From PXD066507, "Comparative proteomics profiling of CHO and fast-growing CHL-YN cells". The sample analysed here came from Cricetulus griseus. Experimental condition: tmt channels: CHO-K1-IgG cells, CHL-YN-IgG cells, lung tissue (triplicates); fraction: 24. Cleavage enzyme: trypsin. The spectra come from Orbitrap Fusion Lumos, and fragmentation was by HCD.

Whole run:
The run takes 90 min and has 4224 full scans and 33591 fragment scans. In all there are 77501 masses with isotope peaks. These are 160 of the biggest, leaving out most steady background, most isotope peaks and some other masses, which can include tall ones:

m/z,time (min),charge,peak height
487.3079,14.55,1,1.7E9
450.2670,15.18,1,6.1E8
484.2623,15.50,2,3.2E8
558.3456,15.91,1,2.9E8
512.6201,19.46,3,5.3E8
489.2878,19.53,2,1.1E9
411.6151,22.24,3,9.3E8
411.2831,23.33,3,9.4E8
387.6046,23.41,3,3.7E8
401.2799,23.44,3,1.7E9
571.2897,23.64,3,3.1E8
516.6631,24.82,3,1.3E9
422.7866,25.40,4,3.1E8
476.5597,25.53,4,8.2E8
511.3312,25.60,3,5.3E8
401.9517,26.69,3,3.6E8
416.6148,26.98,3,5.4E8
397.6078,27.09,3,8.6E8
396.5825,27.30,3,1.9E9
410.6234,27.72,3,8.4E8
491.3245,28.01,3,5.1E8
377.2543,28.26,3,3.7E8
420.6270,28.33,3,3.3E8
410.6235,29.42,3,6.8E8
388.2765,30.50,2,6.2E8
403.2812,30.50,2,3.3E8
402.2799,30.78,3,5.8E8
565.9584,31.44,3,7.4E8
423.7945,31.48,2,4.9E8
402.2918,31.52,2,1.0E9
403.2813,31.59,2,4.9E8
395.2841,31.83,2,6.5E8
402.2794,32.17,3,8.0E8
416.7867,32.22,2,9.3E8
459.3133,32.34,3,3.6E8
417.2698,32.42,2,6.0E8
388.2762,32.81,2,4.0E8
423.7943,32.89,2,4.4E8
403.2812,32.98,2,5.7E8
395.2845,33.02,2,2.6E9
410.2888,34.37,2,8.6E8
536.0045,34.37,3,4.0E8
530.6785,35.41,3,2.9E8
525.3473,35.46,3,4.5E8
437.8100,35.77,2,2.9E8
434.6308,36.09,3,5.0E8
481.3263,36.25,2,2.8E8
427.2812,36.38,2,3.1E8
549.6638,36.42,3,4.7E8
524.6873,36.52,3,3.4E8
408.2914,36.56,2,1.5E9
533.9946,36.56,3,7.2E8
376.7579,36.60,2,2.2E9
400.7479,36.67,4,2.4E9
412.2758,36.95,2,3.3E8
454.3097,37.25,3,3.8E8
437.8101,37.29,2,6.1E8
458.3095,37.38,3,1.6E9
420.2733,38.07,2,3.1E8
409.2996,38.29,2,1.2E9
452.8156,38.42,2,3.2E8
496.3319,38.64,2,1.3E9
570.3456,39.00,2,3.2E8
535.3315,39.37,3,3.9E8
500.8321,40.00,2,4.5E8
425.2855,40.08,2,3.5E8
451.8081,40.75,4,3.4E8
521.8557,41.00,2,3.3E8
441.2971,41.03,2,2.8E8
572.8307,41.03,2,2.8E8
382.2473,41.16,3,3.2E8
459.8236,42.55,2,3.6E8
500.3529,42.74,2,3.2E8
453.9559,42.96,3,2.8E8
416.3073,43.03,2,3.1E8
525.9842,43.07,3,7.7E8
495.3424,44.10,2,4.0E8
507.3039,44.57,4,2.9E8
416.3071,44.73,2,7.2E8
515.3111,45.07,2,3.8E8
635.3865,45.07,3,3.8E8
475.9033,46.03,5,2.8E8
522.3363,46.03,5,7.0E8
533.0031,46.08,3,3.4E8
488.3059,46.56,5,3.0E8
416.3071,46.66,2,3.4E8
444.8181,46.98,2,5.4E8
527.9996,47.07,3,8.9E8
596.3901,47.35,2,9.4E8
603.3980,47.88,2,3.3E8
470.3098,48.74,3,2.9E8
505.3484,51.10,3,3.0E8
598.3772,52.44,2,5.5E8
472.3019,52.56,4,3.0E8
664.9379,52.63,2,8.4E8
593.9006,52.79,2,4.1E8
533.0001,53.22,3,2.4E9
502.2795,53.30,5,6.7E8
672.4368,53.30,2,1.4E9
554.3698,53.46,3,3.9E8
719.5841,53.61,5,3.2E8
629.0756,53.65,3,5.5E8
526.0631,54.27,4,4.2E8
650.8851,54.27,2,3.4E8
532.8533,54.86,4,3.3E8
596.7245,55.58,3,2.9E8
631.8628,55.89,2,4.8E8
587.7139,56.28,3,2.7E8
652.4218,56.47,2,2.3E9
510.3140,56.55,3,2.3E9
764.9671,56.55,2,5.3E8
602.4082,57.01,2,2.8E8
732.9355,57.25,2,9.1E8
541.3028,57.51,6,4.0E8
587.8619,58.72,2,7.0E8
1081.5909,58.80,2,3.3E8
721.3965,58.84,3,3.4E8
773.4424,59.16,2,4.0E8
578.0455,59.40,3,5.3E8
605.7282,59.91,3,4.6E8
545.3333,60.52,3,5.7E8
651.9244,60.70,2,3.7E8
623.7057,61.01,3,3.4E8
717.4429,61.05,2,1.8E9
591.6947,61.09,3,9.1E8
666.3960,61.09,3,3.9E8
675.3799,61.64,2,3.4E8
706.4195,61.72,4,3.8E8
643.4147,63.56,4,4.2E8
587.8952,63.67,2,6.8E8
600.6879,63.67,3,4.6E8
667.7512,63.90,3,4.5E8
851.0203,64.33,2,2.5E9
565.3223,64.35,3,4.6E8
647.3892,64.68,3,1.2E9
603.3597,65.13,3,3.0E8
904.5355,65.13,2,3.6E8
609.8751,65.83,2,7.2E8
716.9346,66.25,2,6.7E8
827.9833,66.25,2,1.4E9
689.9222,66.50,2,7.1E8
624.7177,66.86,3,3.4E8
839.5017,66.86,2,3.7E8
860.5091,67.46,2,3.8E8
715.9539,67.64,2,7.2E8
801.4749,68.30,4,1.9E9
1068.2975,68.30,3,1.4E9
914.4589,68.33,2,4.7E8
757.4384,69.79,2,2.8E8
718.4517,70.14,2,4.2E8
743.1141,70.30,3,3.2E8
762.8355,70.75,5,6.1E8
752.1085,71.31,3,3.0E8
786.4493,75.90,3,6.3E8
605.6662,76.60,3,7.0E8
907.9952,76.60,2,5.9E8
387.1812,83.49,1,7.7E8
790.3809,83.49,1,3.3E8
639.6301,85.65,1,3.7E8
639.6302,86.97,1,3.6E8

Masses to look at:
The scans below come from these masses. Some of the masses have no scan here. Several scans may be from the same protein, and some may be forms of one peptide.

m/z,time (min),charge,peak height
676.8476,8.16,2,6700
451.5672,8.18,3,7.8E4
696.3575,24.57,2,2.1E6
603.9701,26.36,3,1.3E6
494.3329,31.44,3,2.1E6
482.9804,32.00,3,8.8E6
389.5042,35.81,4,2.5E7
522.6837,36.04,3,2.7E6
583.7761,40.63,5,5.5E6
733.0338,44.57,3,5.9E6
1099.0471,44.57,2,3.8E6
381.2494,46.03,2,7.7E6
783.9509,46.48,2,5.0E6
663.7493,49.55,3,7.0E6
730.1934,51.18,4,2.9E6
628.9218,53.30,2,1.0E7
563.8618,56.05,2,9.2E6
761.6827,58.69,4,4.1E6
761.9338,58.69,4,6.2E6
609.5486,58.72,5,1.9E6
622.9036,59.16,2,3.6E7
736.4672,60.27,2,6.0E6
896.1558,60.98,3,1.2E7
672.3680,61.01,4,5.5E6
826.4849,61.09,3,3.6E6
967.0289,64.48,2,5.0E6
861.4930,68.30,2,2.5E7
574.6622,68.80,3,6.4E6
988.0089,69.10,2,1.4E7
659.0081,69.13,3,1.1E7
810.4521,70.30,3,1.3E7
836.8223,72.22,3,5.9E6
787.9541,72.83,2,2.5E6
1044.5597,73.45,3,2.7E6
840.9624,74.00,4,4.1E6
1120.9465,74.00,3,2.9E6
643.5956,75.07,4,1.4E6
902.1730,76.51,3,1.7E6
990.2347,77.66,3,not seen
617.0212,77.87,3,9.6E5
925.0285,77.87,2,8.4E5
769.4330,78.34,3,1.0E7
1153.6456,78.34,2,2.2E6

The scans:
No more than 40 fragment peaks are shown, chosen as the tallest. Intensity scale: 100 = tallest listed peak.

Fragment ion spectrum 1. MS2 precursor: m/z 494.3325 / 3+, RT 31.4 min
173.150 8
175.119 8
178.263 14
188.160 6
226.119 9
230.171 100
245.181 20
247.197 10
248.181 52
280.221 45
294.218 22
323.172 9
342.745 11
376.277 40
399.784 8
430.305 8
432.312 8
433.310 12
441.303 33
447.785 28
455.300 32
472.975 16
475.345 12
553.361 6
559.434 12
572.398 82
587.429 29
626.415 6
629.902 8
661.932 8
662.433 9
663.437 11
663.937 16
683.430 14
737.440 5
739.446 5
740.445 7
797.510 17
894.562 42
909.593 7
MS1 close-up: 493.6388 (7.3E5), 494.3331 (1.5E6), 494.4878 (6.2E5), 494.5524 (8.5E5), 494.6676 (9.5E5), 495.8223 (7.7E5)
Best candidate: [TMT6plex]-K[TMT6plex]PPQPVK[TMT6plex] [99%]
Matched peaks: 376.277 y1, 475.345 y2, 572.398 y3, 797.510 y5, 894.562 y6, 447.785 y6^2+, 587.429 b1, 294.218 b1^2+, 342.745 b2^2+, 909.593 b4, 455.300 b4^2+, 553.361 b6^2+, 683.430 y4-17, 559.434 a1, 226.119 int PQ, 323.172 int PPQ, 230.171 intact tag

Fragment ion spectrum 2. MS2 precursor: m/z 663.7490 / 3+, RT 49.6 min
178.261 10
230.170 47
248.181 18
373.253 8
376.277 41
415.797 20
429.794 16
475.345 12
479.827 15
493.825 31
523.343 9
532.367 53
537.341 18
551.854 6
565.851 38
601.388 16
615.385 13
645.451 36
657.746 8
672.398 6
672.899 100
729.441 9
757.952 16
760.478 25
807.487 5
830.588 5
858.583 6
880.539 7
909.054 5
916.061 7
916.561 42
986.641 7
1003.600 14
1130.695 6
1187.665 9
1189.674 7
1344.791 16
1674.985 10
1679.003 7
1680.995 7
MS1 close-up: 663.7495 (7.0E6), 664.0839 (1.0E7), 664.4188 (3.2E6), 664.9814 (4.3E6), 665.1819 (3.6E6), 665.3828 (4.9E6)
Best candidate: [TMT6plex]-TK[TMT6plex]GLQSGVDIGVK[TMT6plex] [99%]
Matched peaks: 376.277 y1, 475.345 y2, 532.367 y3, 645.451 y4, 760.478 y5, 916.561 y7, 1003.600 y8, 373.253 b3^2+, 858.583 b4, 429.794 b4^2+, 986.641 b5, 493.825 b5^2+, 537.341 b6^2+, 1130.695 b7, 565.851 b7^2+, 615.385 b8^2+, 1344.791 b9, 672.899 b9^2+, 729.441 b10^2+, 757.952 b11^2+, 807.487 b12^2+, 830.588 a4, 657.746 precursor-18^3+, 230.170 intact tag

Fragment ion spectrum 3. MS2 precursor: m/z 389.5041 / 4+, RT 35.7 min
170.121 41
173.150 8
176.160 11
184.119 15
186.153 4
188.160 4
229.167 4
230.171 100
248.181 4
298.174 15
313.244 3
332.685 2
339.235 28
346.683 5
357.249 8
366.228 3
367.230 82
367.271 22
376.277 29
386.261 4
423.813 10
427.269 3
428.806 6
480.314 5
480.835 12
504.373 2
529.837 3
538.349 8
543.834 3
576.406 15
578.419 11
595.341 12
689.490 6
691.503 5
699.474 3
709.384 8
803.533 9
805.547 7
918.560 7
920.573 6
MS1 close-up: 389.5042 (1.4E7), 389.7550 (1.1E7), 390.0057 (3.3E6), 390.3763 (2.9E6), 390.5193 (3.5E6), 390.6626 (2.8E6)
Best candidate: [TMT6plex]-HLNDLK[TMT6plex]K[TMT6plex] [80%]; else [TMT6plex]-HLDNLK[TMT6plex]K[TMT6plex] [20%]
These differ by one swap of neighbours.
Matched peaks, taking the likeliest candidate: 376.277 y1, 367.271 y2^2+, 423.813 y3^2+, 538.349 y5^2+, 367.230 b1, 184.119 b1^2+, 480.314 b2, 709.384 b4, 529.837 y5-17^2+, 346.683 b4-17^2+, 339.235 a1, 230.171 intact tag

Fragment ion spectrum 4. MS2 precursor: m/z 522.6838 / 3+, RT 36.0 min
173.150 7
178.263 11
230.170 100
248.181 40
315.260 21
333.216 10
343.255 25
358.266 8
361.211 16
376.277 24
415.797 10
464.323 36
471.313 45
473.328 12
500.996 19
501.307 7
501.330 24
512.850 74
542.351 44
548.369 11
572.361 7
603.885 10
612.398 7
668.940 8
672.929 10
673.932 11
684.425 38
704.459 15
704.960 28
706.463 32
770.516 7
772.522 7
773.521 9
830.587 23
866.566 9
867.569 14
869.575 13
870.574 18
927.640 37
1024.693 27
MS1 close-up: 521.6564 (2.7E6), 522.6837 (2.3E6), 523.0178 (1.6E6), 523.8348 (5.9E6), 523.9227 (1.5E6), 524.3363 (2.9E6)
Best candidate: [TMT6plex]-IQAPPPK[TMT6plex]K[TMT6plex] [99%]
Matched peaks: 376.277 y1, 830.587 y3, 415.797 y3^2+, 927.640 y4, 464.323 y4^2+, 1024.693 y5, 512.850 y5^2+, 548.369 y6^2+, 612.398 y7^2+, 343.255 b1, 471.313 b2, 542.351 b3, 358.266 y1-18, 603.885 y7-17^2+, 315.260 a1, 230.170 intact tag

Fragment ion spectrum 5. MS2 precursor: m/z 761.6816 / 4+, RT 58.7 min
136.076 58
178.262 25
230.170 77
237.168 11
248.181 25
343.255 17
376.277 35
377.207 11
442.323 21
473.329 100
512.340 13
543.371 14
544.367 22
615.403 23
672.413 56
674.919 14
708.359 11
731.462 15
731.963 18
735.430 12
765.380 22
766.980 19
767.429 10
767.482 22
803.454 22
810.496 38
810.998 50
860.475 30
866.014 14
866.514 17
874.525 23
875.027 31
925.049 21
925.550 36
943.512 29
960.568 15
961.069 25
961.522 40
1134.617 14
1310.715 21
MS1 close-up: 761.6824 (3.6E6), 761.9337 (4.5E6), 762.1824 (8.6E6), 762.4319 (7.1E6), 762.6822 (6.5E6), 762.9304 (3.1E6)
Best candidate: [TMT6plex]-LVTEMGTYATQSALSSSRPTK[TMT6plex]K[TMT6plex] [99%]
Matched peaks: 376.277 y1, 544.367 y5^2+, 674.919 y8^2+, 731.462 y9^2+, 766.980 y10^2+, 810.496 y11^2+, 874.525 y12^2+, 925.049 y13^2+, 960.568 y14^2+, 343.255 b1, 442.323 b2, 543.371 b3, 672.413 b4, 803.454 b5, 860.475 b6, 961.522 b7, 866.014 y12-17^2+, 943.512 b7-18, 136.076 Y immonium, 230.170 intact tag, 731.963 y9^2+ 13C, 767.482 y10^2+ 13C, 810.998 y11^2+ 13C, 866.514 y12-17^2+ 13C, 875.027 y12^2+ 13C, 925.550 y13^2+ 13C, 961.069 y14^2+ 13C

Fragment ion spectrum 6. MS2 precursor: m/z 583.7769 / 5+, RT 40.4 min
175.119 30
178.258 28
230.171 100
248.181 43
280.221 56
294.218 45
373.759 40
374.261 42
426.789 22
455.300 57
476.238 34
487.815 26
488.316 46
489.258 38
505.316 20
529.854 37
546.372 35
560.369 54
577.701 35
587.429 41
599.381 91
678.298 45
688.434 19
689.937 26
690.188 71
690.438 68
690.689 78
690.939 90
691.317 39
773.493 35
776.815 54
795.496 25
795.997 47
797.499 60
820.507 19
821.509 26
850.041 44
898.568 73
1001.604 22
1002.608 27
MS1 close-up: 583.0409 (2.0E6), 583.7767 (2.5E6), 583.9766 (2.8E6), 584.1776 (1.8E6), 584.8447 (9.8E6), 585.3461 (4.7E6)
Best candidate: [TMT6plex]-K[TMT6plex]PPAGPLPPGK[TMT6plex]EPVK[TMT6plex]EK[TMT6plex] [90%]
Matched peaks: 505.316 y2, 529.854 y5^2+, 850.041 y9^2+, 898.568 y10^2+, 599.381 y10^3+, 688.434 y13^3+, 776.815 y16^3+, 587.429 b1, 294.218 b1^2+, 426.789 b4^2+, 455.300 b5^2+, 560.369 b7^2+, 230.171 intact tag

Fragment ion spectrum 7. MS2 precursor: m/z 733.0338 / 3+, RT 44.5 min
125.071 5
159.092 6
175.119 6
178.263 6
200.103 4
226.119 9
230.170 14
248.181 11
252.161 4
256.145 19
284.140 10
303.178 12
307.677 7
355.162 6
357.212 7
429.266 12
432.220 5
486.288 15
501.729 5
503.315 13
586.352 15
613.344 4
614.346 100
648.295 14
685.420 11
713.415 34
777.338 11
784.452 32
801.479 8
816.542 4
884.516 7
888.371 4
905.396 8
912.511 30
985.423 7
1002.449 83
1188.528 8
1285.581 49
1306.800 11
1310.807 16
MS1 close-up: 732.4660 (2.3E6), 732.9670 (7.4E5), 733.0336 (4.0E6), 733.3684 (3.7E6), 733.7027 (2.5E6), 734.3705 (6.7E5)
Best candidate: [TMT6plex]-AGAGQVAQPWPQESEEQR [99%]
Matched peaks: 175.119 y1, 303.178 y2, 432.220 y3, 648.295 y5, 777.338 y6, 905.396 y7, 1002.449 y8, 501.729 y8^2+, 1188.528 y9, 1285.581 y10, 429.266 b3, 486.288 b4, 614.346 b5, 713.415 b6, 784.452 b7, 912.511 b8, 888.371 y7-17, 985.423 y8-17, 586.352 a5, 685.420 a6, 884.516 a8, 200.103 int AQ, 226.119 int QP, 256.145 int PW-28, 284.140 int PW, 355.162 int PQE, 159.092 W immonium, 230.170 intact tag

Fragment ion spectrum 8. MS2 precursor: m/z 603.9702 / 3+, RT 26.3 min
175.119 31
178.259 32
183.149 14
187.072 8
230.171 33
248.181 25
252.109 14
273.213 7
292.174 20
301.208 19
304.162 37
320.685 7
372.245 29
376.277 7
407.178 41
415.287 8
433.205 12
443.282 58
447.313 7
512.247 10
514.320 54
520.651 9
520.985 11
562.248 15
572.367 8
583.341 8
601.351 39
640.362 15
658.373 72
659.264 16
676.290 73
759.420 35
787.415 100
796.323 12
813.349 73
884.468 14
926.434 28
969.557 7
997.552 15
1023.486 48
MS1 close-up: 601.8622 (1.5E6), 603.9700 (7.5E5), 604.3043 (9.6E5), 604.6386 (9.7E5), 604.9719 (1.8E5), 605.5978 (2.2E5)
Best candidate: [TMT6plex]-AAAASGEPLHNEEER [99%]
Matched peaks: 175.119 y1, 304.162 y2, 433.205 y3, 562.248 y4, 676.290 y5, 813.349 y6, 407.178 y6^2+, 926.434 y7, 1023.486 y8, 512.247 y8^2+, 301.208 b1, 372.245 b2, 443.282 b3, 514.320 b4, 601.351 b5, 658.373 b6, 787.415 b7, 884.468 b8, 997.552 b9, 659.264 y5-17, 796.323 y6-17, 583.341 b5-18, 640.362 b6-18, 273.213 a1, 415.287 a3, 759.420 a7, 969.557 a9, 187.072 int GE, 252.109 int HN, 230.171 intact tag

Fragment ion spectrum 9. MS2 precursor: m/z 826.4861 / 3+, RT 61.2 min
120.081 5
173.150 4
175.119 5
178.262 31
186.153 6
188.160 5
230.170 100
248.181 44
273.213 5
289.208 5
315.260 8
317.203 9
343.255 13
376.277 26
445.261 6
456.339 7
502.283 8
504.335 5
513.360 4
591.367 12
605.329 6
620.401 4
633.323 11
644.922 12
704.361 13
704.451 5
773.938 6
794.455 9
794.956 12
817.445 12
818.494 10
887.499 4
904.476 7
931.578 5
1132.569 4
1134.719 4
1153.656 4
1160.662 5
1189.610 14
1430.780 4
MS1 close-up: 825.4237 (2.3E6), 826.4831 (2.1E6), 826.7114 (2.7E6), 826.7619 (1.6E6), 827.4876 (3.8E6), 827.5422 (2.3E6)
Best candidate: [TMT6plex]-SQGMALSLGDK[TMT6plex]INLSQK[TMT6plex] [99%]
Matched peaks: 376.277 y1, 504.335 y2, 591.367 y3, 704.451 y4, 818.494 y5, 931.578 y6, 644.922 y7^2+, 317.203 b1, 445.261 b2, 502.283 b3, 633.323 b4, 704.361 b5, 817.445 b6, 904.476 b7, 1189.610 b10, 773.938 b11^2+, 887.499 b13^2+, 289.208 a1, 605.329 a4, 230.170 intact tag

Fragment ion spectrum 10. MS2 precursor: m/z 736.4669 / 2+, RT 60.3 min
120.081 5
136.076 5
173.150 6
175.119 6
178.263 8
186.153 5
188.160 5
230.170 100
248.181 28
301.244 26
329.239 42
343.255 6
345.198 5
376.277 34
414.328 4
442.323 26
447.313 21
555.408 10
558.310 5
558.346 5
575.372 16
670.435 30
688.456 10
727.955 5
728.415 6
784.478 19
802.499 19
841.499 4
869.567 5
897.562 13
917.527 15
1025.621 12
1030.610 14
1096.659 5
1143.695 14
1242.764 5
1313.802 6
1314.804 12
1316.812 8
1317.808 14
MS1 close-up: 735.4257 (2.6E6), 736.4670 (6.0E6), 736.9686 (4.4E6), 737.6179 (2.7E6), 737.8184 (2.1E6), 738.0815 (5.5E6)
Best candidate: [TMT6plex]-VILDNLQAK[TMT6plex] [99%]
Matched peaks: 376.277 y1, 447.313 y2, 575.372 y3, 688.456 y4, 802.499 y5, 917.527 y6, 1030.610 y7, 1143.695 y8, 329.239 b1, 442.323 b2, 555.408 b3, 670.435 b4, 784.478 b5, 897.562 b6, 1025.621 b7, 1096.659 b8, 558.346 y3-17, 301.244 a1, 414.328 a2, 869.567 a6, 727.955 precursor-17^2+, 230.170 intact tag

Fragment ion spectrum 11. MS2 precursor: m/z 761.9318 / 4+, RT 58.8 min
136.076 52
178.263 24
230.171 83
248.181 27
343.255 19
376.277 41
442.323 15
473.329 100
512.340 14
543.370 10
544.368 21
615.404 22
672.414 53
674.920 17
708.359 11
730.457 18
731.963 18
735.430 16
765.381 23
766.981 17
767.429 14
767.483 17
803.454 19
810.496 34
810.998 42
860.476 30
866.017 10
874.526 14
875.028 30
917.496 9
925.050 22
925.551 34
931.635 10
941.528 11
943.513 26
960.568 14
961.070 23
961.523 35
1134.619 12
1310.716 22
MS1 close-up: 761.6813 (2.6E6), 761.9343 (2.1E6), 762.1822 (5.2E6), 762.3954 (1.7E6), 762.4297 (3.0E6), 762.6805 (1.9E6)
Best candidate: [TMT6plex]-LVTEMGTYATQSALSSSRPTK[TMT6plex]K[TMT6plex] isolated at M+1 [90%]
Matched peaks: 376.277 y1, 931.635 y4, 544.368 y5^2+, 674.920 y8^2+, 766.981 y10^2+, 810.496 y11^2+, 874.526 y12^2+, 925.050 y13^2+, 960.568 y14^2+, 343.255 b1, 442.323 b2, 543.370 b3, 672.414 b4, 803.454 b5, 860.476 b6, 961.523 b7, 866.017 y12-17^2+, 943.513 b7-18, 136.076 Y immonium, 230.171 intact tag, 767.483 y10^2+ 13C, 810.998 y11^2+ 13C, 875.028 y12^2+ 13C, 925.551 y13^2+ 13C, 961.070 y14^2+ 13C

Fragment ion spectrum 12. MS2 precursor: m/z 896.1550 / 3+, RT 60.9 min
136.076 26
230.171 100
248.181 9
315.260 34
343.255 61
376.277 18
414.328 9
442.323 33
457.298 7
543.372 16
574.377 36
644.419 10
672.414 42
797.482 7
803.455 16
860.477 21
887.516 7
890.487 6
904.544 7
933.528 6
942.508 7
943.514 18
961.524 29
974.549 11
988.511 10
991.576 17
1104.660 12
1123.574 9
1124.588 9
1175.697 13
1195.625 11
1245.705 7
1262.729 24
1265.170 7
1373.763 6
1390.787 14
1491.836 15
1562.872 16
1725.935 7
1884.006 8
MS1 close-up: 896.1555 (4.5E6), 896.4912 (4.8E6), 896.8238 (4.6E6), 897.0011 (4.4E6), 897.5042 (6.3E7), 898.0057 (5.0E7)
Against scan 5, this peptide measures about 357.25 Da lighter. Shared peaks include scan 5's b1, b2, b3, b4, b5, b6, b7 and y1.
Best candidate: [TMT6plex]-LVTEMGTYATQSALSSSRPTK[TMT6plex] [99%]
Matched peaks: 376.277 y1, 574.377 y3, 904.544 y6, 991.576 y7, 1104.660 y8, 1175.697 y9, 1262.729 y10, 1390.787 y11, 1491.836 y12, 1562.872 y13, 1725.935 y14, 1884.006 y16, 942.508 y16^2+, 343.255 b1, 442.323 b2, 543.372 b3, 672.414 b4, 803.455 b5, 860.477 b6, 961.524 b7, 1124.588 b8, 1195.625 b9, 887.516 y6-17, 974.549 y7-17, 1245.705 y10-17, 1373.763 y11-17, 943.514 b7-18, 315.260 a1, 414.328 a2, 644.419 a4, 933.528 a7, 890.487 precursor-17^3+, 136.076 Y immonium, 230.171 intact tag

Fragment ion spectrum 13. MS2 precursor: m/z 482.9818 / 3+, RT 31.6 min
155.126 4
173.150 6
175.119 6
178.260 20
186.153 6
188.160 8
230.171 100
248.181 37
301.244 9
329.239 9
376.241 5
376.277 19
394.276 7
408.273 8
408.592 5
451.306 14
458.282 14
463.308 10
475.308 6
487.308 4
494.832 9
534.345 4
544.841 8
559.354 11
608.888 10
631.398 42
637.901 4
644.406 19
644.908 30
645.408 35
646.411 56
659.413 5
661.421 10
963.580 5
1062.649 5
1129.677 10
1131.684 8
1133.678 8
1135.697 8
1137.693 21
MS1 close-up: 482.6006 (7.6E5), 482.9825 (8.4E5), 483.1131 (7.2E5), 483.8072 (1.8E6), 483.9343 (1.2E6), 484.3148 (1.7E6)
Best candidate: [TMT6plex]-VEK[TMT6plex]PASK[TMT6plex] isolated at M+1 [99%]
Matched peaks: 376.277 y1, 463.308 y2, 534.345 y3, 631.398 y4, 494.832 y5^2+, 559.354 y6^2+, 329.239 b1, 458.282 b2, 408.273 b3^2+, 301.244 a1, 230.171 intact tag

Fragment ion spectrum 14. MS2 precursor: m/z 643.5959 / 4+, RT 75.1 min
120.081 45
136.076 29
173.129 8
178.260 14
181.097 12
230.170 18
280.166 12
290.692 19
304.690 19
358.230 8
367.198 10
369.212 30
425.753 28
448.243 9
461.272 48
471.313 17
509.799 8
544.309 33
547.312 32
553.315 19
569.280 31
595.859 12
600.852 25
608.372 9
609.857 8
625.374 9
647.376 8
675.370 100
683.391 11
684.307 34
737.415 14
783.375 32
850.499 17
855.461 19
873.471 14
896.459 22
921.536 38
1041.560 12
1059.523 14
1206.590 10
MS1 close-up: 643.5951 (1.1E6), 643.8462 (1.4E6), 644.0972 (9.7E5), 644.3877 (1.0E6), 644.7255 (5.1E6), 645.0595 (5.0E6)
Best candidate: [TMT6plex]-QLHELAPSIFFYLVDAEHGR [99%]
Matched peaks: 569.280 y5, 684.307 y6, 783.375 y7, 896.459 y8, 1059.523 y9, 1206.590 y10, 358.230 b1, 471.313 b2, 608.372 b3, 304.690 b3^2+, 737.415 b4, 369.212 b4^2+, 850.499 b5, 425.753 b5^2+, 921.536 b6, 461.272 b6^2+, 509.799 b7^2+, 553.315 b8^2+, 609.857 b9^2+, 683.391 b10^2+, 544.309 b8-18^2+, 600.852 b9-18^2+, 120.081 F immonium, 136.076 Y immonium, 230.170 intact tag

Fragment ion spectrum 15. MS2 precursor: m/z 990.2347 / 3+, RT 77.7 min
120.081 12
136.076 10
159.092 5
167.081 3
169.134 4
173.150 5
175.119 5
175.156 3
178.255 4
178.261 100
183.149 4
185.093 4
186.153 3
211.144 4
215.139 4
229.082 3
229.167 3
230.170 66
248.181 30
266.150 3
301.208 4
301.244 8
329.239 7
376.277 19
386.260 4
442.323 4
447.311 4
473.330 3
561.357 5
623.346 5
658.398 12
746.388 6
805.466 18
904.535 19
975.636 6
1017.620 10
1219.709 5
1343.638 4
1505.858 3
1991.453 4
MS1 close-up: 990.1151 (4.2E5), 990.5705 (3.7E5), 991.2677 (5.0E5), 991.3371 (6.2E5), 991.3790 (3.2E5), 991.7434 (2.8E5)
Best candidate: [TMT6plex]-VISEFVIPSVYWVEDQNK[TMT6plex]K[TMT6plex] isolated at M+1 [99%]
Matched peaks: 376.277 y1, 975.636 y4, 1219.709 y6, 329.239 b1, 442.323 b2, 658.398 b4, 805.466 b5, 904.535 b6, 1017.620 b7, 301.244 a1, 120.081 F immonium, 136.076 Y immonium, 159.092 W immonium, 230.170 intact tag

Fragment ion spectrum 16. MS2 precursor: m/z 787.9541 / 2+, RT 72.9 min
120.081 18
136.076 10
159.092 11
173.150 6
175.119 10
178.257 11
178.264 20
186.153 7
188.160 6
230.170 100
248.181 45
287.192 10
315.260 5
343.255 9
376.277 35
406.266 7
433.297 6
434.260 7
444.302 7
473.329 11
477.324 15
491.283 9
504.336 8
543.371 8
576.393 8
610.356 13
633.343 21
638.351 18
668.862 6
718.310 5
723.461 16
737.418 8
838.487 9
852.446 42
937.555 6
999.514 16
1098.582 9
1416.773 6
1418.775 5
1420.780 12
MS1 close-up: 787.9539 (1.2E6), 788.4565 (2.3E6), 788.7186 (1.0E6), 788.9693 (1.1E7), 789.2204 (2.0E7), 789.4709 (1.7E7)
Best candidate: [TMT6plex]-GFGFVDFVTK[TMT6plex] [99%]
Matched peaks: 376.277 y1, 477.324 y2, 576.393 y3, 723.461 y4, 838.487 y5, 937.555 y6, 287.192 b1, 434.260 b2, 491.283 b3, 638.351 b4, 737.418 b5, 852.446 b6, 999.514 b7, 1098.582 b8, 406.266 a2, 610.356 a4, 120.081 F immonium, 230.170 intact tag

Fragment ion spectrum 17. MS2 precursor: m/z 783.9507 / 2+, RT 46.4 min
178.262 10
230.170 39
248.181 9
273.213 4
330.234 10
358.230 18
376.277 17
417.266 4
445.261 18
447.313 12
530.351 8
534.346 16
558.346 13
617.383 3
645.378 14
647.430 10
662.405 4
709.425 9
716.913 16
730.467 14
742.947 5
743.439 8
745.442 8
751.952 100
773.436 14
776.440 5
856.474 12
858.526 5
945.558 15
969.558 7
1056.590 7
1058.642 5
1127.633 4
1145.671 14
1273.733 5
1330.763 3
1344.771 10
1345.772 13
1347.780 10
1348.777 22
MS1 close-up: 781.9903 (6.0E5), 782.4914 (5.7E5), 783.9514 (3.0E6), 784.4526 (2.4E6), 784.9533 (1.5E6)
Best candidate: [TMT6plex]-QSLSQM[Oxidation]LSAK[TMT6plex] [99%]
Matched peaks: 376.277 y1, 447.313 y2, 534.346 y3, 647.430 y4, 358.230 b1, 445.261 b2, 558.346 b3, 645.378 b4, 773.436 b5, 730.467 y5-64, 858.526 y6-64, 945.558 y7-64, 1058.642 y8-64, 1145.671 y9-64, 856.474 b6-64, 969.558 b7-64, 1056.590 b8-64, 1127.633 b9-64, 330.234 a1, 417.266 a2, 530.351 a3, 617.383 a4, 745.442 a5, 751.952 precursor-64^2+, 230.170 intact tag

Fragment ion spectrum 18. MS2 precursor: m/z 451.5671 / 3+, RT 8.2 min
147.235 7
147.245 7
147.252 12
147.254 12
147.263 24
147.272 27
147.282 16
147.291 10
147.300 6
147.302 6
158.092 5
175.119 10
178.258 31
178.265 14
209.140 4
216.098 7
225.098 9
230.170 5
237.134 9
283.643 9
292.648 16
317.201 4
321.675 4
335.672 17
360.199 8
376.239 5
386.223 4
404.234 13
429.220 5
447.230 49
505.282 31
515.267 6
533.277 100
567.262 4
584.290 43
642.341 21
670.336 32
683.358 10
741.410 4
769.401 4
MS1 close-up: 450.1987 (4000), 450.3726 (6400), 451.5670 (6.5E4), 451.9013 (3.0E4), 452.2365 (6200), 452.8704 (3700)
Best candidate: [TMT6plex]-SSEHVHSQGR [99%]
Matched peaks: 175.119 y1, 360.199 y3, 447.230 y4, 584.290 y5, 292.648 y5^2+, 683.358 y6, 317.201 b1, 404.234 b2, 533.277 b3, 670.336 b4, 335.672 b4^2+, 769.401 b5, 158.092 y1-17, 429.220 y4-18, 567.262 y5-17, 283.643 y5-18^2+, 386.223 b2-18, 515.267 b3-18, 376.239 a2, 505.282 a3, 642.341 a4, 741.410 a5, 209.140 int HV-28, 216.098 int SQ, 225.098 int HS, 237.134 int HV, 230.170 intact tag

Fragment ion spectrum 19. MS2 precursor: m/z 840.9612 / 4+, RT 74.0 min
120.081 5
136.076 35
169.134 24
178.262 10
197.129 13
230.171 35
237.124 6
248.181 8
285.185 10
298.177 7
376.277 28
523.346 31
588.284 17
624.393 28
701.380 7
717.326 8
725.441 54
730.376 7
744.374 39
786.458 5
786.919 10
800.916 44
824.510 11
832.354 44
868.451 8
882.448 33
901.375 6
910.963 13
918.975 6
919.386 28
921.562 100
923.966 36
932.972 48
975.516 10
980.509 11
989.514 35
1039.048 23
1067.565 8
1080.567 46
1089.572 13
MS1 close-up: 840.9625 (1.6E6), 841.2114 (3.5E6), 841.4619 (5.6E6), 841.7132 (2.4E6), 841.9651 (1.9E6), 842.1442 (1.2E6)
Best candidate: [TMT6plex]-NEDEDSPNK[TMT6plex]LYTLVTYVPVTTFK[TMT6plex] [99%]
Matched peaks: 376.277 y1, 523.346 y2, 624.393 y3, 725.441 y4, 824.510 y5, 921.562 y6, 588.284 b3, 717.326 b4, 832.354 b5, 919.386 b6, 744.374 b9^2+, 800.916 b10^2+, 882.448 b11^2+, 932.972 b12^2+, 989.514 b13^2+, 1039.048 b14^2+, 1089.572 b15^2+, 901.375 b6-18, 923.966 b12-18^2+, 980.509 b13-18^2+, 1080.567 b15-18^2+, 169.134 int VP-28, 197.129 int VP, 298.177 int PVT, 120.081 F immonium, 136.076 Y immonium, 230.171 intact tag

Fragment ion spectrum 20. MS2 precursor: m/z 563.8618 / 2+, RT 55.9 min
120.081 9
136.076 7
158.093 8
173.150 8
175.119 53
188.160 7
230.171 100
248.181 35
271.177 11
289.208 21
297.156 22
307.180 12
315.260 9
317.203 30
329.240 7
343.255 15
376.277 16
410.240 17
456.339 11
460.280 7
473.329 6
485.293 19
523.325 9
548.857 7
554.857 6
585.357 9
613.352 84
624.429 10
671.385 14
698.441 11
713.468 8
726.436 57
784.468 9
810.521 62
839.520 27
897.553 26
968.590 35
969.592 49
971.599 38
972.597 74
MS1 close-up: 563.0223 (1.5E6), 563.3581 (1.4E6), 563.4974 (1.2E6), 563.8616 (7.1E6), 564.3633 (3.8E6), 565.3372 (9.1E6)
Best candidate: [TMT6plex]-SPAQILLR [99%]
Matched peaks: 175.119 y1, 713.468 y6, 810.521 y7, 317.203 b1, 485.293 b3, 613.352 b4, 726.436 b5, 839.520 b6, 158.093 y1-17, 271.177 y2-17, 289.208 a1, 585.357 a4, 698.441 a5, 554.857 precursor-18^2+, 297.156 int PAQ, 410.240 int PAQI, 523.325 int PAQIL, 230.171 intact tag

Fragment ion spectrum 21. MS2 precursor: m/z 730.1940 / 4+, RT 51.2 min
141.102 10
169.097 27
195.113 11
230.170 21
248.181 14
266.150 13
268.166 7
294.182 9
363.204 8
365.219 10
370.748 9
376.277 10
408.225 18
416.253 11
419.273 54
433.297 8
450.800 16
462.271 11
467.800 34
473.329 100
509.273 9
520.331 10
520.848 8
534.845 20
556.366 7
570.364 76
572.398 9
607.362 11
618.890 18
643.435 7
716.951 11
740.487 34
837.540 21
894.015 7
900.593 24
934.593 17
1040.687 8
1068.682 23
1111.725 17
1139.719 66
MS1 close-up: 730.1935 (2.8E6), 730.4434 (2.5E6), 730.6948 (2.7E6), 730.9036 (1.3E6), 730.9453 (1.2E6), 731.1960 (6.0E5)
Best candidate: [TMT6plex]-LK[TMT6plex]AEPAAPPVNTPAPAPPPAVPK[TMT6plex] [99%]
Matched peaks: 376.277 y1, 473.329 y2, 572.398 y3, 643.435 y4, 740.487 y5, 370.748 y5^2+, 837.540 y6, 419.273 y6^2+, 934.593 y7, 467.800 y7^2+, 900.593 b4, 450.800 b4^2+, 1068.682 b6, 534.845 b6^2+, 1139.719 b7, 570.364 b7^2+, 618.890 b8^2+, 716.951 b10^2+, 1040.687 a6, 1111.725 a7, 141.102 int PA-28, 169.097 int PA, 195.113 int PP, 266.150 int APP, 268.166 int PAV, 294.182 int PPV, 363.204 int PAPP, 365.219 int APPV, 408.225 int PPVN, 462.271 int PPPAV, 509.273 int PPVNT, 230.170 intact tag

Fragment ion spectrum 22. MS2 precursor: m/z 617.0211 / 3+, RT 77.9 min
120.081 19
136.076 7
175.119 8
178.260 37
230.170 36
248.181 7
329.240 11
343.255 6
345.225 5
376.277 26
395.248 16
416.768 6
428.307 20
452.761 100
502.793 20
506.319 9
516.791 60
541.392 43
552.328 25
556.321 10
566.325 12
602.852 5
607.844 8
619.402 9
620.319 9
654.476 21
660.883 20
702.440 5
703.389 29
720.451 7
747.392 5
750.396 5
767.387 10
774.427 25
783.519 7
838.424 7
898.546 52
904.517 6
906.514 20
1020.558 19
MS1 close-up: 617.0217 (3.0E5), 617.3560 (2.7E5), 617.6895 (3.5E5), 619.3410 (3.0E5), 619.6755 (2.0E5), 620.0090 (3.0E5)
Best candidate: [TMT6plex]-VVLLEDLAFQM[Oxidation]GLR [99%]
Matched peaks: 175.119 y1, 345.225 y3, 620.319 y5, 767.387 y6, 838.424 y7, 329.240 b1, 428.307 b2, 541.392 b3, 654.476 b4, 783.519 b5, 898.546 b6, 556.321 y5-64, 703.389 y6-64, 774.427 y7-64, 120.081 F immonium, 230.170 intact tag

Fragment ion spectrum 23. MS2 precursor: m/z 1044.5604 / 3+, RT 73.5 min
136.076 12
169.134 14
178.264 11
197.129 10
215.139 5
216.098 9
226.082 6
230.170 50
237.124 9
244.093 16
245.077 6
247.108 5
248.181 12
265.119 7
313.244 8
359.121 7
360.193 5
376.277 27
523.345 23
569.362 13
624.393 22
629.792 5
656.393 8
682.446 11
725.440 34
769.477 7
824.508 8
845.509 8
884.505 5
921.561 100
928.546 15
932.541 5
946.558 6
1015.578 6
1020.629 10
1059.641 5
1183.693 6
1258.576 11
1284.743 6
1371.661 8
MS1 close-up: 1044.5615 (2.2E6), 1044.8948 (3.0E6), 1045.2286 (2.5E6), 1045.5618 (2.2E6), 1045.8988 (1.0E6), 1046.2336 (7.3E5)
Compared with scan 19, this peptide measures about 229.16 Da lighter. Shared peaks include scan 19's y1, y2, y3, y4, y5 and y6. Shifted by that mass, divided by the ion's charge: that scan's b3 to 359.121, b9^2+ to 629.792.
Best candidate: NEDEDSPNK[TMT6plex]LYTLVTYVPVTTFK[TMT6plex] [99%]
Matched peaks: 376.277 y1, 523.345 y2, 624.393 y3, 725.440 y4, 824.508 y5, 921.561 y6, 1020.629 y7, 1183.693 y8, 1284.743 y9, 244.093 b2, 359.121 b3, 1258.576 b9, 629.792 b9^2+, 1371.661 b10, 928.546 y14-18^2+, 226.082 b2-18, 216.098 a2, 169.134 int VP-28, 197.129 int VP, 215.139 int TL, 237.124 int YT-28, 245.077 int ED, 247.108 int YT-18, 265.119 int YT, 360.193 int YVP, 569.362 int PNK[TMT6plex], 656.393 int SPNK[TMT6plex], 682.446 int PNK[TMT6plex]L, 845.509 int PNK[TMT6plex]LY, 946.558 int PNK[TMT6plex]LYT, 136.076 Y immonium, 230.170 intact tag

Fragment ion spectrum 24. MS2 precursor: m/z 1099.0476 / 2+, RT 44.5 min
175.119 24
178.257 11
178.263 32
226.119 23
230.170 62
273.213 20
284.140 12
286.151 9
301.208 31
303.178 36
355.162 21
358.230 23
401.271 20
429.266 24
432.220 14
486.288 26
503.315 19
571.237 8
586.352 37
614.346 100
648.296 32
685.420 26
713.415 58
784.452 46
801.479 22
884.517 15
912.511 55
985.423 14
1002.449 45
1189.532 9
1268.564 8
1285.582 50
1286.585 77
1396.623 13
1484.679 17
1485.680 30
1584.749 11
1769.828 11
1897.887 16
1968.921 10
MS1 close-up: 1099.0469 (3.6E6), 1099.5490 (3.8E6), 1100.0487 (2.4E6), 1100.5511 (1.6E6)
Same neutral mass as scan 7, at another charge and at about the same time. Recurring here: scan 7's b7, b8, y1, y2, y3, y5, y8 and y10.
Best candidate: [TMT6plex]-AGAGQVAQPWPQESEEQR [99%]
Matched peaks: 175.119 y1, 303.178 y2, 432.220 y3, 648.296 y5, 1002.449 y8, 1285.582 y10, 1484.679 y12, 301.208 b1, 358.230 b2, 429.266 b3, 486.288 b4, 614.346 b5, 713.415 b6, 784.452 b7, 912.511 b8, 286.151 y2-17, 985.423 y8-17, 1268.564 y10-17, 1396.623 y11-17, 273.213 a1, 401.271 a3, 586.352 a5, 685.420 a6, 884.517 a8, 226.119 int QP, 284.140 int PW, 355.162 int PQE, 571.237 int PQESE, 230.170 intact tag, 1286.585 y10 13C, 1485.680 y12 13C

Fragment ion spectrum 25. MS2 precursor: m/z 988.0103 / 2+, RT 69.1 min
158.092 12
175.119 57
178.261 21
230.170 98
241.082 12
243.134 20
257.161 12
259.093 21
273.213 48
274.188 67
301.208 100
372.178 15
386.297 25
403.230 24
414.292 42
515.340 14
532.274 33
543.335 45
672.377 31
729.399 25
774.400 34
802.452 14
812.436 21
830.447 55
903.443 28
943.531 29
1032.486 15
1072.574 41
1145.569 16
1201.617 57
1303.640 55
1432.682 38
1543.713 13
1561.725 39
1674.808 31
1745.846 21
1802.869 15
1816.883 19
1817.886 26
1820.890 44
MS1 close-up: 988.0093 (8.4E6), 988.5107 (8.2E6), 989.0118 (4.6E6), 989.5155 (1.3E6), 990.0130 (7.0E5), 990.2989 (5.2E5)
Best candidate: [TMT6plex]-AIEEGTLEEIEEEVR [99%]
Matched peaks: 175.119 y1, 274.188 y2, 403.230 y3, 532.274 y4, 774.400 y6, 903.443 y7, 1032.486 y8, 1145.569 y9, 1303.640 y11, 1432.682 y12, 1561.725 y13, 1674.808 y14, 301.208 b1, 414.292 b2, 543.335 b3, 672.377 b4, 729.399 b5, 830.447 b6, 943.531 b7, 1072.574 b8, 1201.617 b9, 158.092 y1-17, 257.161 y2-17, 1543.713 y13-18, 812.436 b6-18, 273.213 a1, 386.297 a2, 515.340 a3, 802.452 a6, 241.082 int EE-18, 243.134 int IE, 259.093 int EE, 372.178 int IEE, 230.170 intact tag

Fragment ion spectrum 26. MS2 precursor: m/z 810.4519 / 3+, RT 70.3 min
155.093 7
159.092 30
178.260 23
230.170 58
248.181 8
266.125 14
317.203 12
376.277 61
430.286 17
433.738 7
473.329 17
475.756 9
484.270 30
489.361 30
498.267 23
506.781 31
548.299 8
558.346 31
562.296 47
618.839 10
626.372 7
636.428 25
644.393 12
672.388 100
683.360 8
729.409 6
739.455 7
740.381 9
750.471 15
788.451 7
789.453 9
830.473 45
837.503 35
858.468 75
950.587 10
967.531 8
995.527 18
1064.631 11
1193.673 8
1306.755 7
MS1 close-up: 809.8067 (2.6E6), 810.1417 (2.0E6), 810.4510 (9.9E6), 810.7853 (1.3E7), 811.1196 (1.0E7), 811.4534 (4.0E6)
Best candidate: [TMT6plex]-SLQNWHQLENLSNFIK[TMT6plex] [99%]
Matched peaks: 376.277 y1, 489.361 y2, 636.428 y3, 750.471 y4, 837.503 y5, 950.587 y6, 1064.631 y7, 1193.673 y8, 1306.755 y9, 317.203 b1, 430.286 b2, 558.346 b3, 672.388 b4, 858.468 b5, 995.527 b6, 498.267 b6^2+, 562.296 b7^2+, 618.839 b8^2+, 683.360 b9^2+, 740.381 b10^2+, 644.393 a4, 830.473 a5, 967.531 a6, 266.125 int HQ, 159.092 W immonium, 230.170 intact tag

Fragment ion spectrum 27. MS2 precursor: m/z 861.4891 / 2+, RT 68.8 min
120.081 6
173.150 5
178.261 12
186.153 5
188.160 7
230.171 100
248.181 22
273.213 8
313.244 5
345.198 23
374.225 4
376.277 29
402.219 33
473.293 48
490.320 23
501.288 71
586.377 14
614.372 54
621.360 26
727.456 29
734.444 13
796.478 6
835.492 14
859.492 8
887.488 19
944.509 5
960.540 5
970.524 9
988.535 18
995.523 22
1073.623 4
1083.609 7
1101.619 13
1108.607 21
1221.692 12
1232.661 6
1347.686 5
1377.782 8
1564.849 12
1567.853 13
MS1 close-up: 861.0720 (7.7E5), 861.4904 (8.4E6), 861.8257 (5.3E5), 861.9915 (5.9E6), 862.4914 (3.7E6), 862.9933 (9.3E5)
Best candidate: [TMT6plex]-DGVILC[Carbamidomethyl]TLMNK[TMT6plex] [99%]
Matched peaks: 376.277 y1, 490.320 y2, 621.360 y3, 734.444 y4, 835.492 y5, 995.523 y6, 1108.607 y7, 1221.692 y8, 1377.782 y10, 345.198 b1, 402.219 b2, 501.288 b3, 614.372 b4, 727.456 b5, 887.488 b6, 988.535 b7, 1101.619 b8, 1232.661 b9, 970.524 b7-18, 1083.609 b8-18, 374.225 a2, 473.293 a3, 586.377 a4, 859.492 a6, 960.540 a7, 1073.623 a8, 230.171 intact tag

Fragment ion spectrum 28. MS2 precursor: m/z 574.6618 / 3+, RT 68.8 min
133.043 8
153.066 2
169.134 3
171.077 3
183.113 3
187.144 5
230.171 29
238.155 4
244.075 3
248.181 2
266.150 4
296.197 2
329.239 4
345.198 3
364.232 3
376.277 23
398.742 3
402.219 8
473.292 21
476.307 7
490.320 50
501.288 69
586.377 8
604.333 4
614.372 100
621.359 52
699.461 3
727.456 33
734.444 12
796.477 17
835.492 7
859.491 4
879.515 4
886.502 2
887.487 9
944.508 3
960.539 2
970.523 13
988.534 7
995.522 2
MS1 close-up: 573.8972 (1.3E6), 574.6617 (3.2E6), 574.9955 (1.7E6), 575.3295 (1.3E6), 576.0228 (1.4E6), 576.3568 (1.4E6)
The same neutral mass as scan 27, at another charge and at about the same time. Shared peaks include that scan's b6, b7, y1, y2, y3, y4, y5 and y6.
Best candidate: [TMT6plex]-DGVILC[Carbamidomethyl]TLMNK[TMT6plex] [99%]
Matched peaks: 376.277 y1, 490.320 y2, 621.359 y3, 734.444 y4, 835.492 y5, 995.522 y6, 345.198 b1, 402.219 b2, 501.288 b3, 614.372 b4, 727.456 b5, 887.487 b6, 988.534 b7, 604.333 y3-17, 970.523 b7-18, 473.292 a3, 586.377 a4, 699.461 a5, 859.491 a6, 960.539 a7, 133.043 C(cam) immonium, 230.171 intact tag

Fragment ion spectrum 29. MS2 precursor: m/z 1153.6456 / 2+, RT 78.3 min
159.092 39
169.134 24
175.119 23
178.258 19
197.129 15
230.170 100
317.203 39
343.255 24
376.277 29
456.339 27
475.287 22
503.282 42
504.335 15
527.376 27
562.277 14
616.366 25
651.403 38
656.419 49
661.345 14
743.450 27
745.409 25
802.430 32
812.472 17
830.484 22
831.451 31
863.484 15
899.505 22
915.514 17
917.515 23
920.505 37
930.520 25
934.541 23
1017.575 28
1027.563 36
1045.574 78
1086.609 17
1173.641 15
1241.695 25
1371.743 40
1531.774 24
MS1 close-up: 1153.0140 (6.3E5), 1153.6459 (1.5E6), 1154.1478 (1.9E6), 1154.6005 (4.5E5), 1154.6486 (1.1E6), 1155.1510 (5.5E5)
Best candidate: [TMT6plex]-SWIEGLTGLSIGPDFQK[TMT6plex] [99%]
Matched peaks: 376.277 y1, 504.335 y2, 651.403 y3, 863.484 y5, 920.505 y6, 317.203 b1, 503.282 b2, 616.366 b3, 745.409 b4, 802.430 b5, 915.514 b6, 475.287 a2, 159.092 W immonium, 230.170 intact tag
Looks chimeric with: [TMT6plex]-ILAESSSQPVWLTATDC[Carbamidomethyl]PTSGVVGLVNC[Carbamidomethyl]LR, charge 3, m/z 1153.93; its peaks: 175.119 y1, 456.339 b2, 527.376 b3, 562.277 y4, 656.419 b4, 661.345 y5, 743.450 b5, 830.484 b6, 831.451 y7, 917.515 b7, 930.520 y8, 1045.574 b8, 1086.609 y10, 1173.641 y11, 1241.695 b10, 1371.743 y13, 1531.774 y14

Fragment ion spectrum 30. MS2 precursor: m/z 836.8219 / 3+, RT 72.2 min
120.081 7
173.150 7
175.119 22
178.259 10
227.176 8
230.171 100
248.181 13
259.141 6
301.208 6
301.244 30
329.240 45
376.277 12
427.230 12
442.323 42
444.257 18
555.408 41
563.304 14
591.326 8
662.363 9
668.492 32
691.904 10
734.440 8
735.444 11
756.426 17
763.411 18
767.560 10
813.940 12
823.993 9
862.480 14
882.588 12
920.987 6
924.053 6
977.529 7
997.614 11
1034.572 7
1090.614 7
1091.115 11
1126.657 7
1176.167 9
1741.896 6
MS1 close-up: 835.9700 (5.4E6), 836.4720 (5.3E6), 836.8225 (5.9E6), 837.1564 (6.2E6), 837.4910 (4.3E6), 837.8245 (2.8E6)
Best candidate: [TMT6plex]-VLLLVDDEYK[TMT6plex]VTAFPATR [99%]
Matched peaks: 175.119 y1, 444.257 y4, 591.326 y5, 662.363 y6, 763.411 y7, 862.480 y8, 691.904 y10^2+, 756.426 y11^2+, 813.940 y12^2+, 1741.896 y13, 920.987 y14^2+, 977.529 y15^2+, 1090.614 y17^2+, 329.240 b1, 442.323 b2, 555.408 b3, 668.492 b4, 767.560 b5, 882.588 b6, 997.614 b7, 1126.657 b8, 823.993 b10^2+, 924.053 b12^2+, 259.141 y2-17, 427.230 y4-17, 301.244 a1, 227.176 int LL, 120.081 F immonium, 230.171 intact tag, 1091.115 y17^2+ 13C

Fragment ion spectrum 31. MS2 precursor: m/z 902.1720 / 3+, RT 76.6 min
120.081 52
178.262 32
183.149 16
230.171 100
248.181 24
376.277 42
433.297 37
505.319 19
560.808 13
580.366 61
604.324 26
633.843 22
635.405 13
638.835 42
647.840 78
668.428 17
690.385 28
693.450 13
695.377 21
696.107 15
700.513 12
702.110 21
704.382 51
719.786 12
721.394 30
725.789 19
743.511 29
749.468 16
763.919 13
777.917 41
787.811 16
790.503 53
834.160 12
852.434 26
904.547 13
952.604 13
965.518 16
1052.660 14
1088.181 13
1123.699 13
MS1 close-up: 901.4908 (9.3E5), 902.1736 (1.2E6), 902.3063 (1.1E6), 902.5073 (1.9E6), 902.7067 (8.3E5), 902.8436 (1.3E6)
Best candidate: [TMT6plex]-DK[TMT6plex]ETGMSSLFVFNPIFGK[TMT6plex] [99%]
Matched peaks: 376.277 y1, 433.297 y2, 580.366 y3, 693.450 y4, 790.503 y5, 904.547 y6, 560.808 b6^2+, 604.324 b7^2+, 647.840 b8^2+, 704.382 b9^2+, 777.917 b10^2+, 638.835 b8-18^2+, 695.377 b9-18^2+, 120.081 F immonium, 230.171 intact tag

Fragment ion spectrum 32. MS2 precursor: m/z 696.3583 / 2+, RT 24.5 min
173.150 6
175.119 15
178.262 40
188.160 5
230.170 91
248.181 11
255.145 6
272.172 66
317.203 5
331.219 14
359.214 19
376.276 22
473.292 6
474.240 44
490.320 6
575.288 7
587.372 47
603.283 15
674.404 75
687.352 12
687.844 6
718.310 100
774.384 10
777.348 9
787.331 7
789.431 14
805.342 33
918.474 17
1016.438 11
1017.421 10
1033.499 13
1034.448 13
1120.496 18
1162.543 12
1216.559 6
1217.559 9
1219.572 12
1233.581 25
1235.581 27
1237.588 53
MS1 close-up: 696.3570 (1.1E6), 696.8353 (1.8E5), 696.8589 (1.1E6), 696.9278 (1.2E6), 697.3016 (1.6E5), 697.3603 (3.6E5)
Best candidate: [TMT6plex]-EDEDSPNK[TMT6plex] [99%]
Matched peaks: 376.276 y1, 490.320 y2, 587.372 y3, 674.404 y4, 789.431 y5, 918.474 y6, 1033.499 y7, 359.214 b1, 474.240 b2, 603.283 b3, 718.310 b4, 805.342 b5, 1016.438 b7, 473.292 y2-17, 787.331 b5-18, 331.219 a1, 575.288 a3, 777.348 a5, 687.352 precursor-18^2+, 687.844 precursor-17^2+, 230.170 intact tag

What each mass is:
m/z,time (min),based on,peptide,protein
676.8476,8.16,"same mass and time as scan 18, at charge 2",[TMT6plex]-SSEHVHSQGR,ER membrane protein complex subunit 1 (A0A9J7FF31)
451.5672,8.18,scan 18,[TMT6plex]-SSEHVHSQGR,ER membrane protein complex subunit 1 (A0A9J7FF31)
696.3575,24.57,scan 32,[TMT6plex]-EDEDSPNK[TMT6plex],Rpl31
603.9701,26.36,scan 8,[TMT6plex]-AAAASGEPLHNEEER,DDRGK domain-containing protein 1 (G3H437)
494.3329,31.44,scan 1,[TMT6plex]-K[TMT6plex]PPQPVK[TMT6plex],Prrc2a
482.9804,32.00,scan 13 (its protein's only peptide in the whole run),[TMT6plex]-VEK[TMT6plex]PASK[TMT6plex] isolated at M+1,Rbm19 (rests on one peptide)
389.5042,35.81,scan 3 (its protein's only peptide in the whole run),[TMT6plex]-HLNDLK[TMT6plex]K[TMT6plex] (uncertain),"Phosphodiesterase 4D interacting protein (myomegalin) (A0A8C2MZ62), if the peptide is right (rests on one peptide)"
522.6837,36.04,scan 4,[TMT6plex]-IQAPPPK[TMT6plex]K[TMT6plex],Prrc2a
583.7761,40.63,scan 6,[TMT6plex]-K[TMT6plex]PPAGPLPPGK[TMT6plex]EPVK[TMT6plex]EK[TMT6plex],Prrc2a
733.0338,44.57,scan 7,[TMT6plex]-AGAGQVAQPWPQESEEQR,DDRGK domain-containing protein 1 (G3H437)
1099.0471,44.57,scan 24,[TMT6plex]-AGAGQVAQPWPQESEEQR,DDRGK domain-containing protein 1 (G3H437)
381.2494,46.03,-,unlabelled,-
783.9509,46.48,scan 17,[TMT6plex]-QSLSQM[Oxidation]LSAK[TMT6plex],Copb1
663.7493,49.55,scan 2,[TMT6plex]-TK[TMT6plex]GLQSGVDIGVK[TMT6plex],Calponin (A0A061HZQ6)
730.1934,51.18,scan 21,[TMT6plex]-LK[TMT6plex]AEPAAPPVNTPAPAPPPAVPK[TMT6plex],Prrc2a
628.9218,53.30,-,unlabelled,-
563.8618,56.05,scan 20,[TMT6plex]-SPAQILLR,AKR1A1
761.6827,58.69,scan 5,[TMT6plex]-LVTEMGTYATQSALSSSRPTK[TMT6plex]K[TMT6plex],Copb1
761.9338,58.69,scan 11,[TMT6plex]-LVTEMGTYATQSALSSSRPTK[TMT6plex]K[TMT6plex] isolated at M+1,Copb1
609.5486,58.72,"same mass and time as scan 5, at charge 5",[TMT6plex]-LVTEMGTYATQSALSSSRPTK[TMT6plex]K[TMT6plex],Copb1
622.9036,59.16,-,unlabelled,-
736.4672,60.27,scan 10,[TMT6plex]-VILDNLQAK[TMT6plex],Vwa8
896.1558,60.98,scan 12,[TMT6plex]-LVTEMGTYATQSALSSSRPTK[TMT6plex],Copb1
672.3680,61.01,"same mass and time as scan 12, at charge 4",[TMT6plex]-LVTEMGTYATQSALSSSRPTK[TMT6plex],Copb1
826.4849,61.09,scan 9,[TMT6plex]-SQGMALSLGDK[TMT6plex]INLSQK[TMT6plex],Copb1
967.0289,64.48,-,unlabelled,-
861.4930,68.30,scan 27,[TMT6plex]-DGVILC[Carbamidomethyl]TLMNK[TMT6plex],Calponin (A0A061HZQ6)
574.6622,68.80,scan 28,[TMT6plex]-DGVILC[Carbamidomethyl]TLMNK[TMT6plex],Calponin (A0A061HZQ6)
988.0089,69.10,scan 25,[TMT6plex]-AIEEGTLEEIEEEVR,Smarca4
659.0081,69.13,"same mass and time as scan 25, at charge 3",[TMT6plex]-AIEEGTLEEIEEEVR,Smarca4
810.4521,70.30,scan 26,[TMT6plex]-SLQNWHQLENLSNFIK[TMT6plex],Calponin (A0A061HZQ6)
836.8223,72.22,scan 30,[TMT6plex]-VLLLVDDEYK[TMT6plex]VTAFPATR,ER membrane protein complex subunit 1 (A0A9J7FF31)
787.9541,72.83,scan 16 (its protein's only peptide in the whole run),[TMT6plex]-GFGFVDFVTK[TMT6plex],Rbm19 (rests on one peptide)
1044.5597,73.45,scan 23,NEDEDSPNK[TMT6plex]LYTLVTYVPVTTFK[TMT6plex],Rpl31
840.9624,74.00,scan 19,[TMT6plex]-NEDEDSPNK[TMT6plex]LYTLVTYVPVTTFK[TMT6plex],Rpl31
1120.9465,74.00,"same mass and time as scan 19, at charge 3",[TMT6plex]-NEDEDSPNK[TMT6plex]LYTLVTYVPVTTFK[TMT6plex],Rpl31
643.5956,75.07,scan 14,[TMT6plex]-QLHELAPSIFFYLVDAEHGR,ER membrane protein complex subunit 1 (A0A9J7FF31)
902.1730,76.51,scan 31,[TMT6plex]-DK[TMT6plex]ETGMSSLFVFNPIFGK[TMT6plex],ER membrane protein complex subunit 1 (A0A9J7FF31)
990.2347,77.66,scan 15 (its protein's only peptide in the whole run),[TMT6plex]-VISEFVIPSVYWVEDQNK[TMT6plex]K[TMT6plex] isolated at M+1,Mkrn2 (rests on one peptide)
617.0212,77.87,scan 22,[TMT6plex]-VVLLEDLAFQM[Oxidation]GLR,DDRGK domain-containing protein 1 (G3H437)
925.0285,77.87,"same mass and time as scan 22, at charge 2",[TMT6plex]-VVLLEDLAFQM[Oxidation]GLR,DDRGK domain-containing protein 1 (G3H437)
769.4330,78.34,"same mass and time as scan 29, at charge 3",[TMT6plex]-SWIEGLTGLSIGPDFQK[TMT6plex],Calponin (A0A061HZQ6)
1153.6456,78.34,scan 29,[TMT6plex]-SWIEGLTGLSIGPDFQK[TMT6plex],Calponin (A0A061HZQ6)

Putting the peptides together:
- Scans 1, 4, 6 and 21: 4 peptides of Protein PRRC2A isoform X2 (Prrc2a, A0A9J7F0M1). These scans cover residues 502-524, 880-887, 956-962 and 1201-1217 of its 2174 residues.
- Scans 2, 26, 27, 28 and 29: 4 peptides of Calponin (H671_5g15061, A0A061HZQ6). These scans cover residues 29-45, 49-59, 71-86 and 126-138 of its 2318 residues.
- Scans 5, 9, 11, 12 and 17: 4 peptides of Coatomer subunit beta (Copb1, A0A8C2MCC1). These scans cover residues 514-535, 637-646 and 933-949 of its 953 residues.
- Scans 7, 8, 22 and 24: 3 peptides of DDRGK domain-containing protein 1 (I79_005032, G3H437). These scans cover residues 28-60 and 259-272 of its 345 residues.
- Scans 13 and 16: 2 peptides of Probable RNA-binding protein 19 (Rbm19, G3GU41). These scans cover residues 280-286 and 868-877 of its 954 residues.
- Scans 14, 18, 30 and 31: 4 peptides of ER membrane protein complex subunit 1 (LOC100764102, A0A9J7FF31). These scans cover residues 605-622, 651-668, 673-692 and 727-736 of its 1005 residues.
- Scans 19, 23 and 32: 2 peptides of Large ribosomal subunit protein eL31 (Rpl31, G3HHK3). These scans cover residues 93-115 of its 125 residues.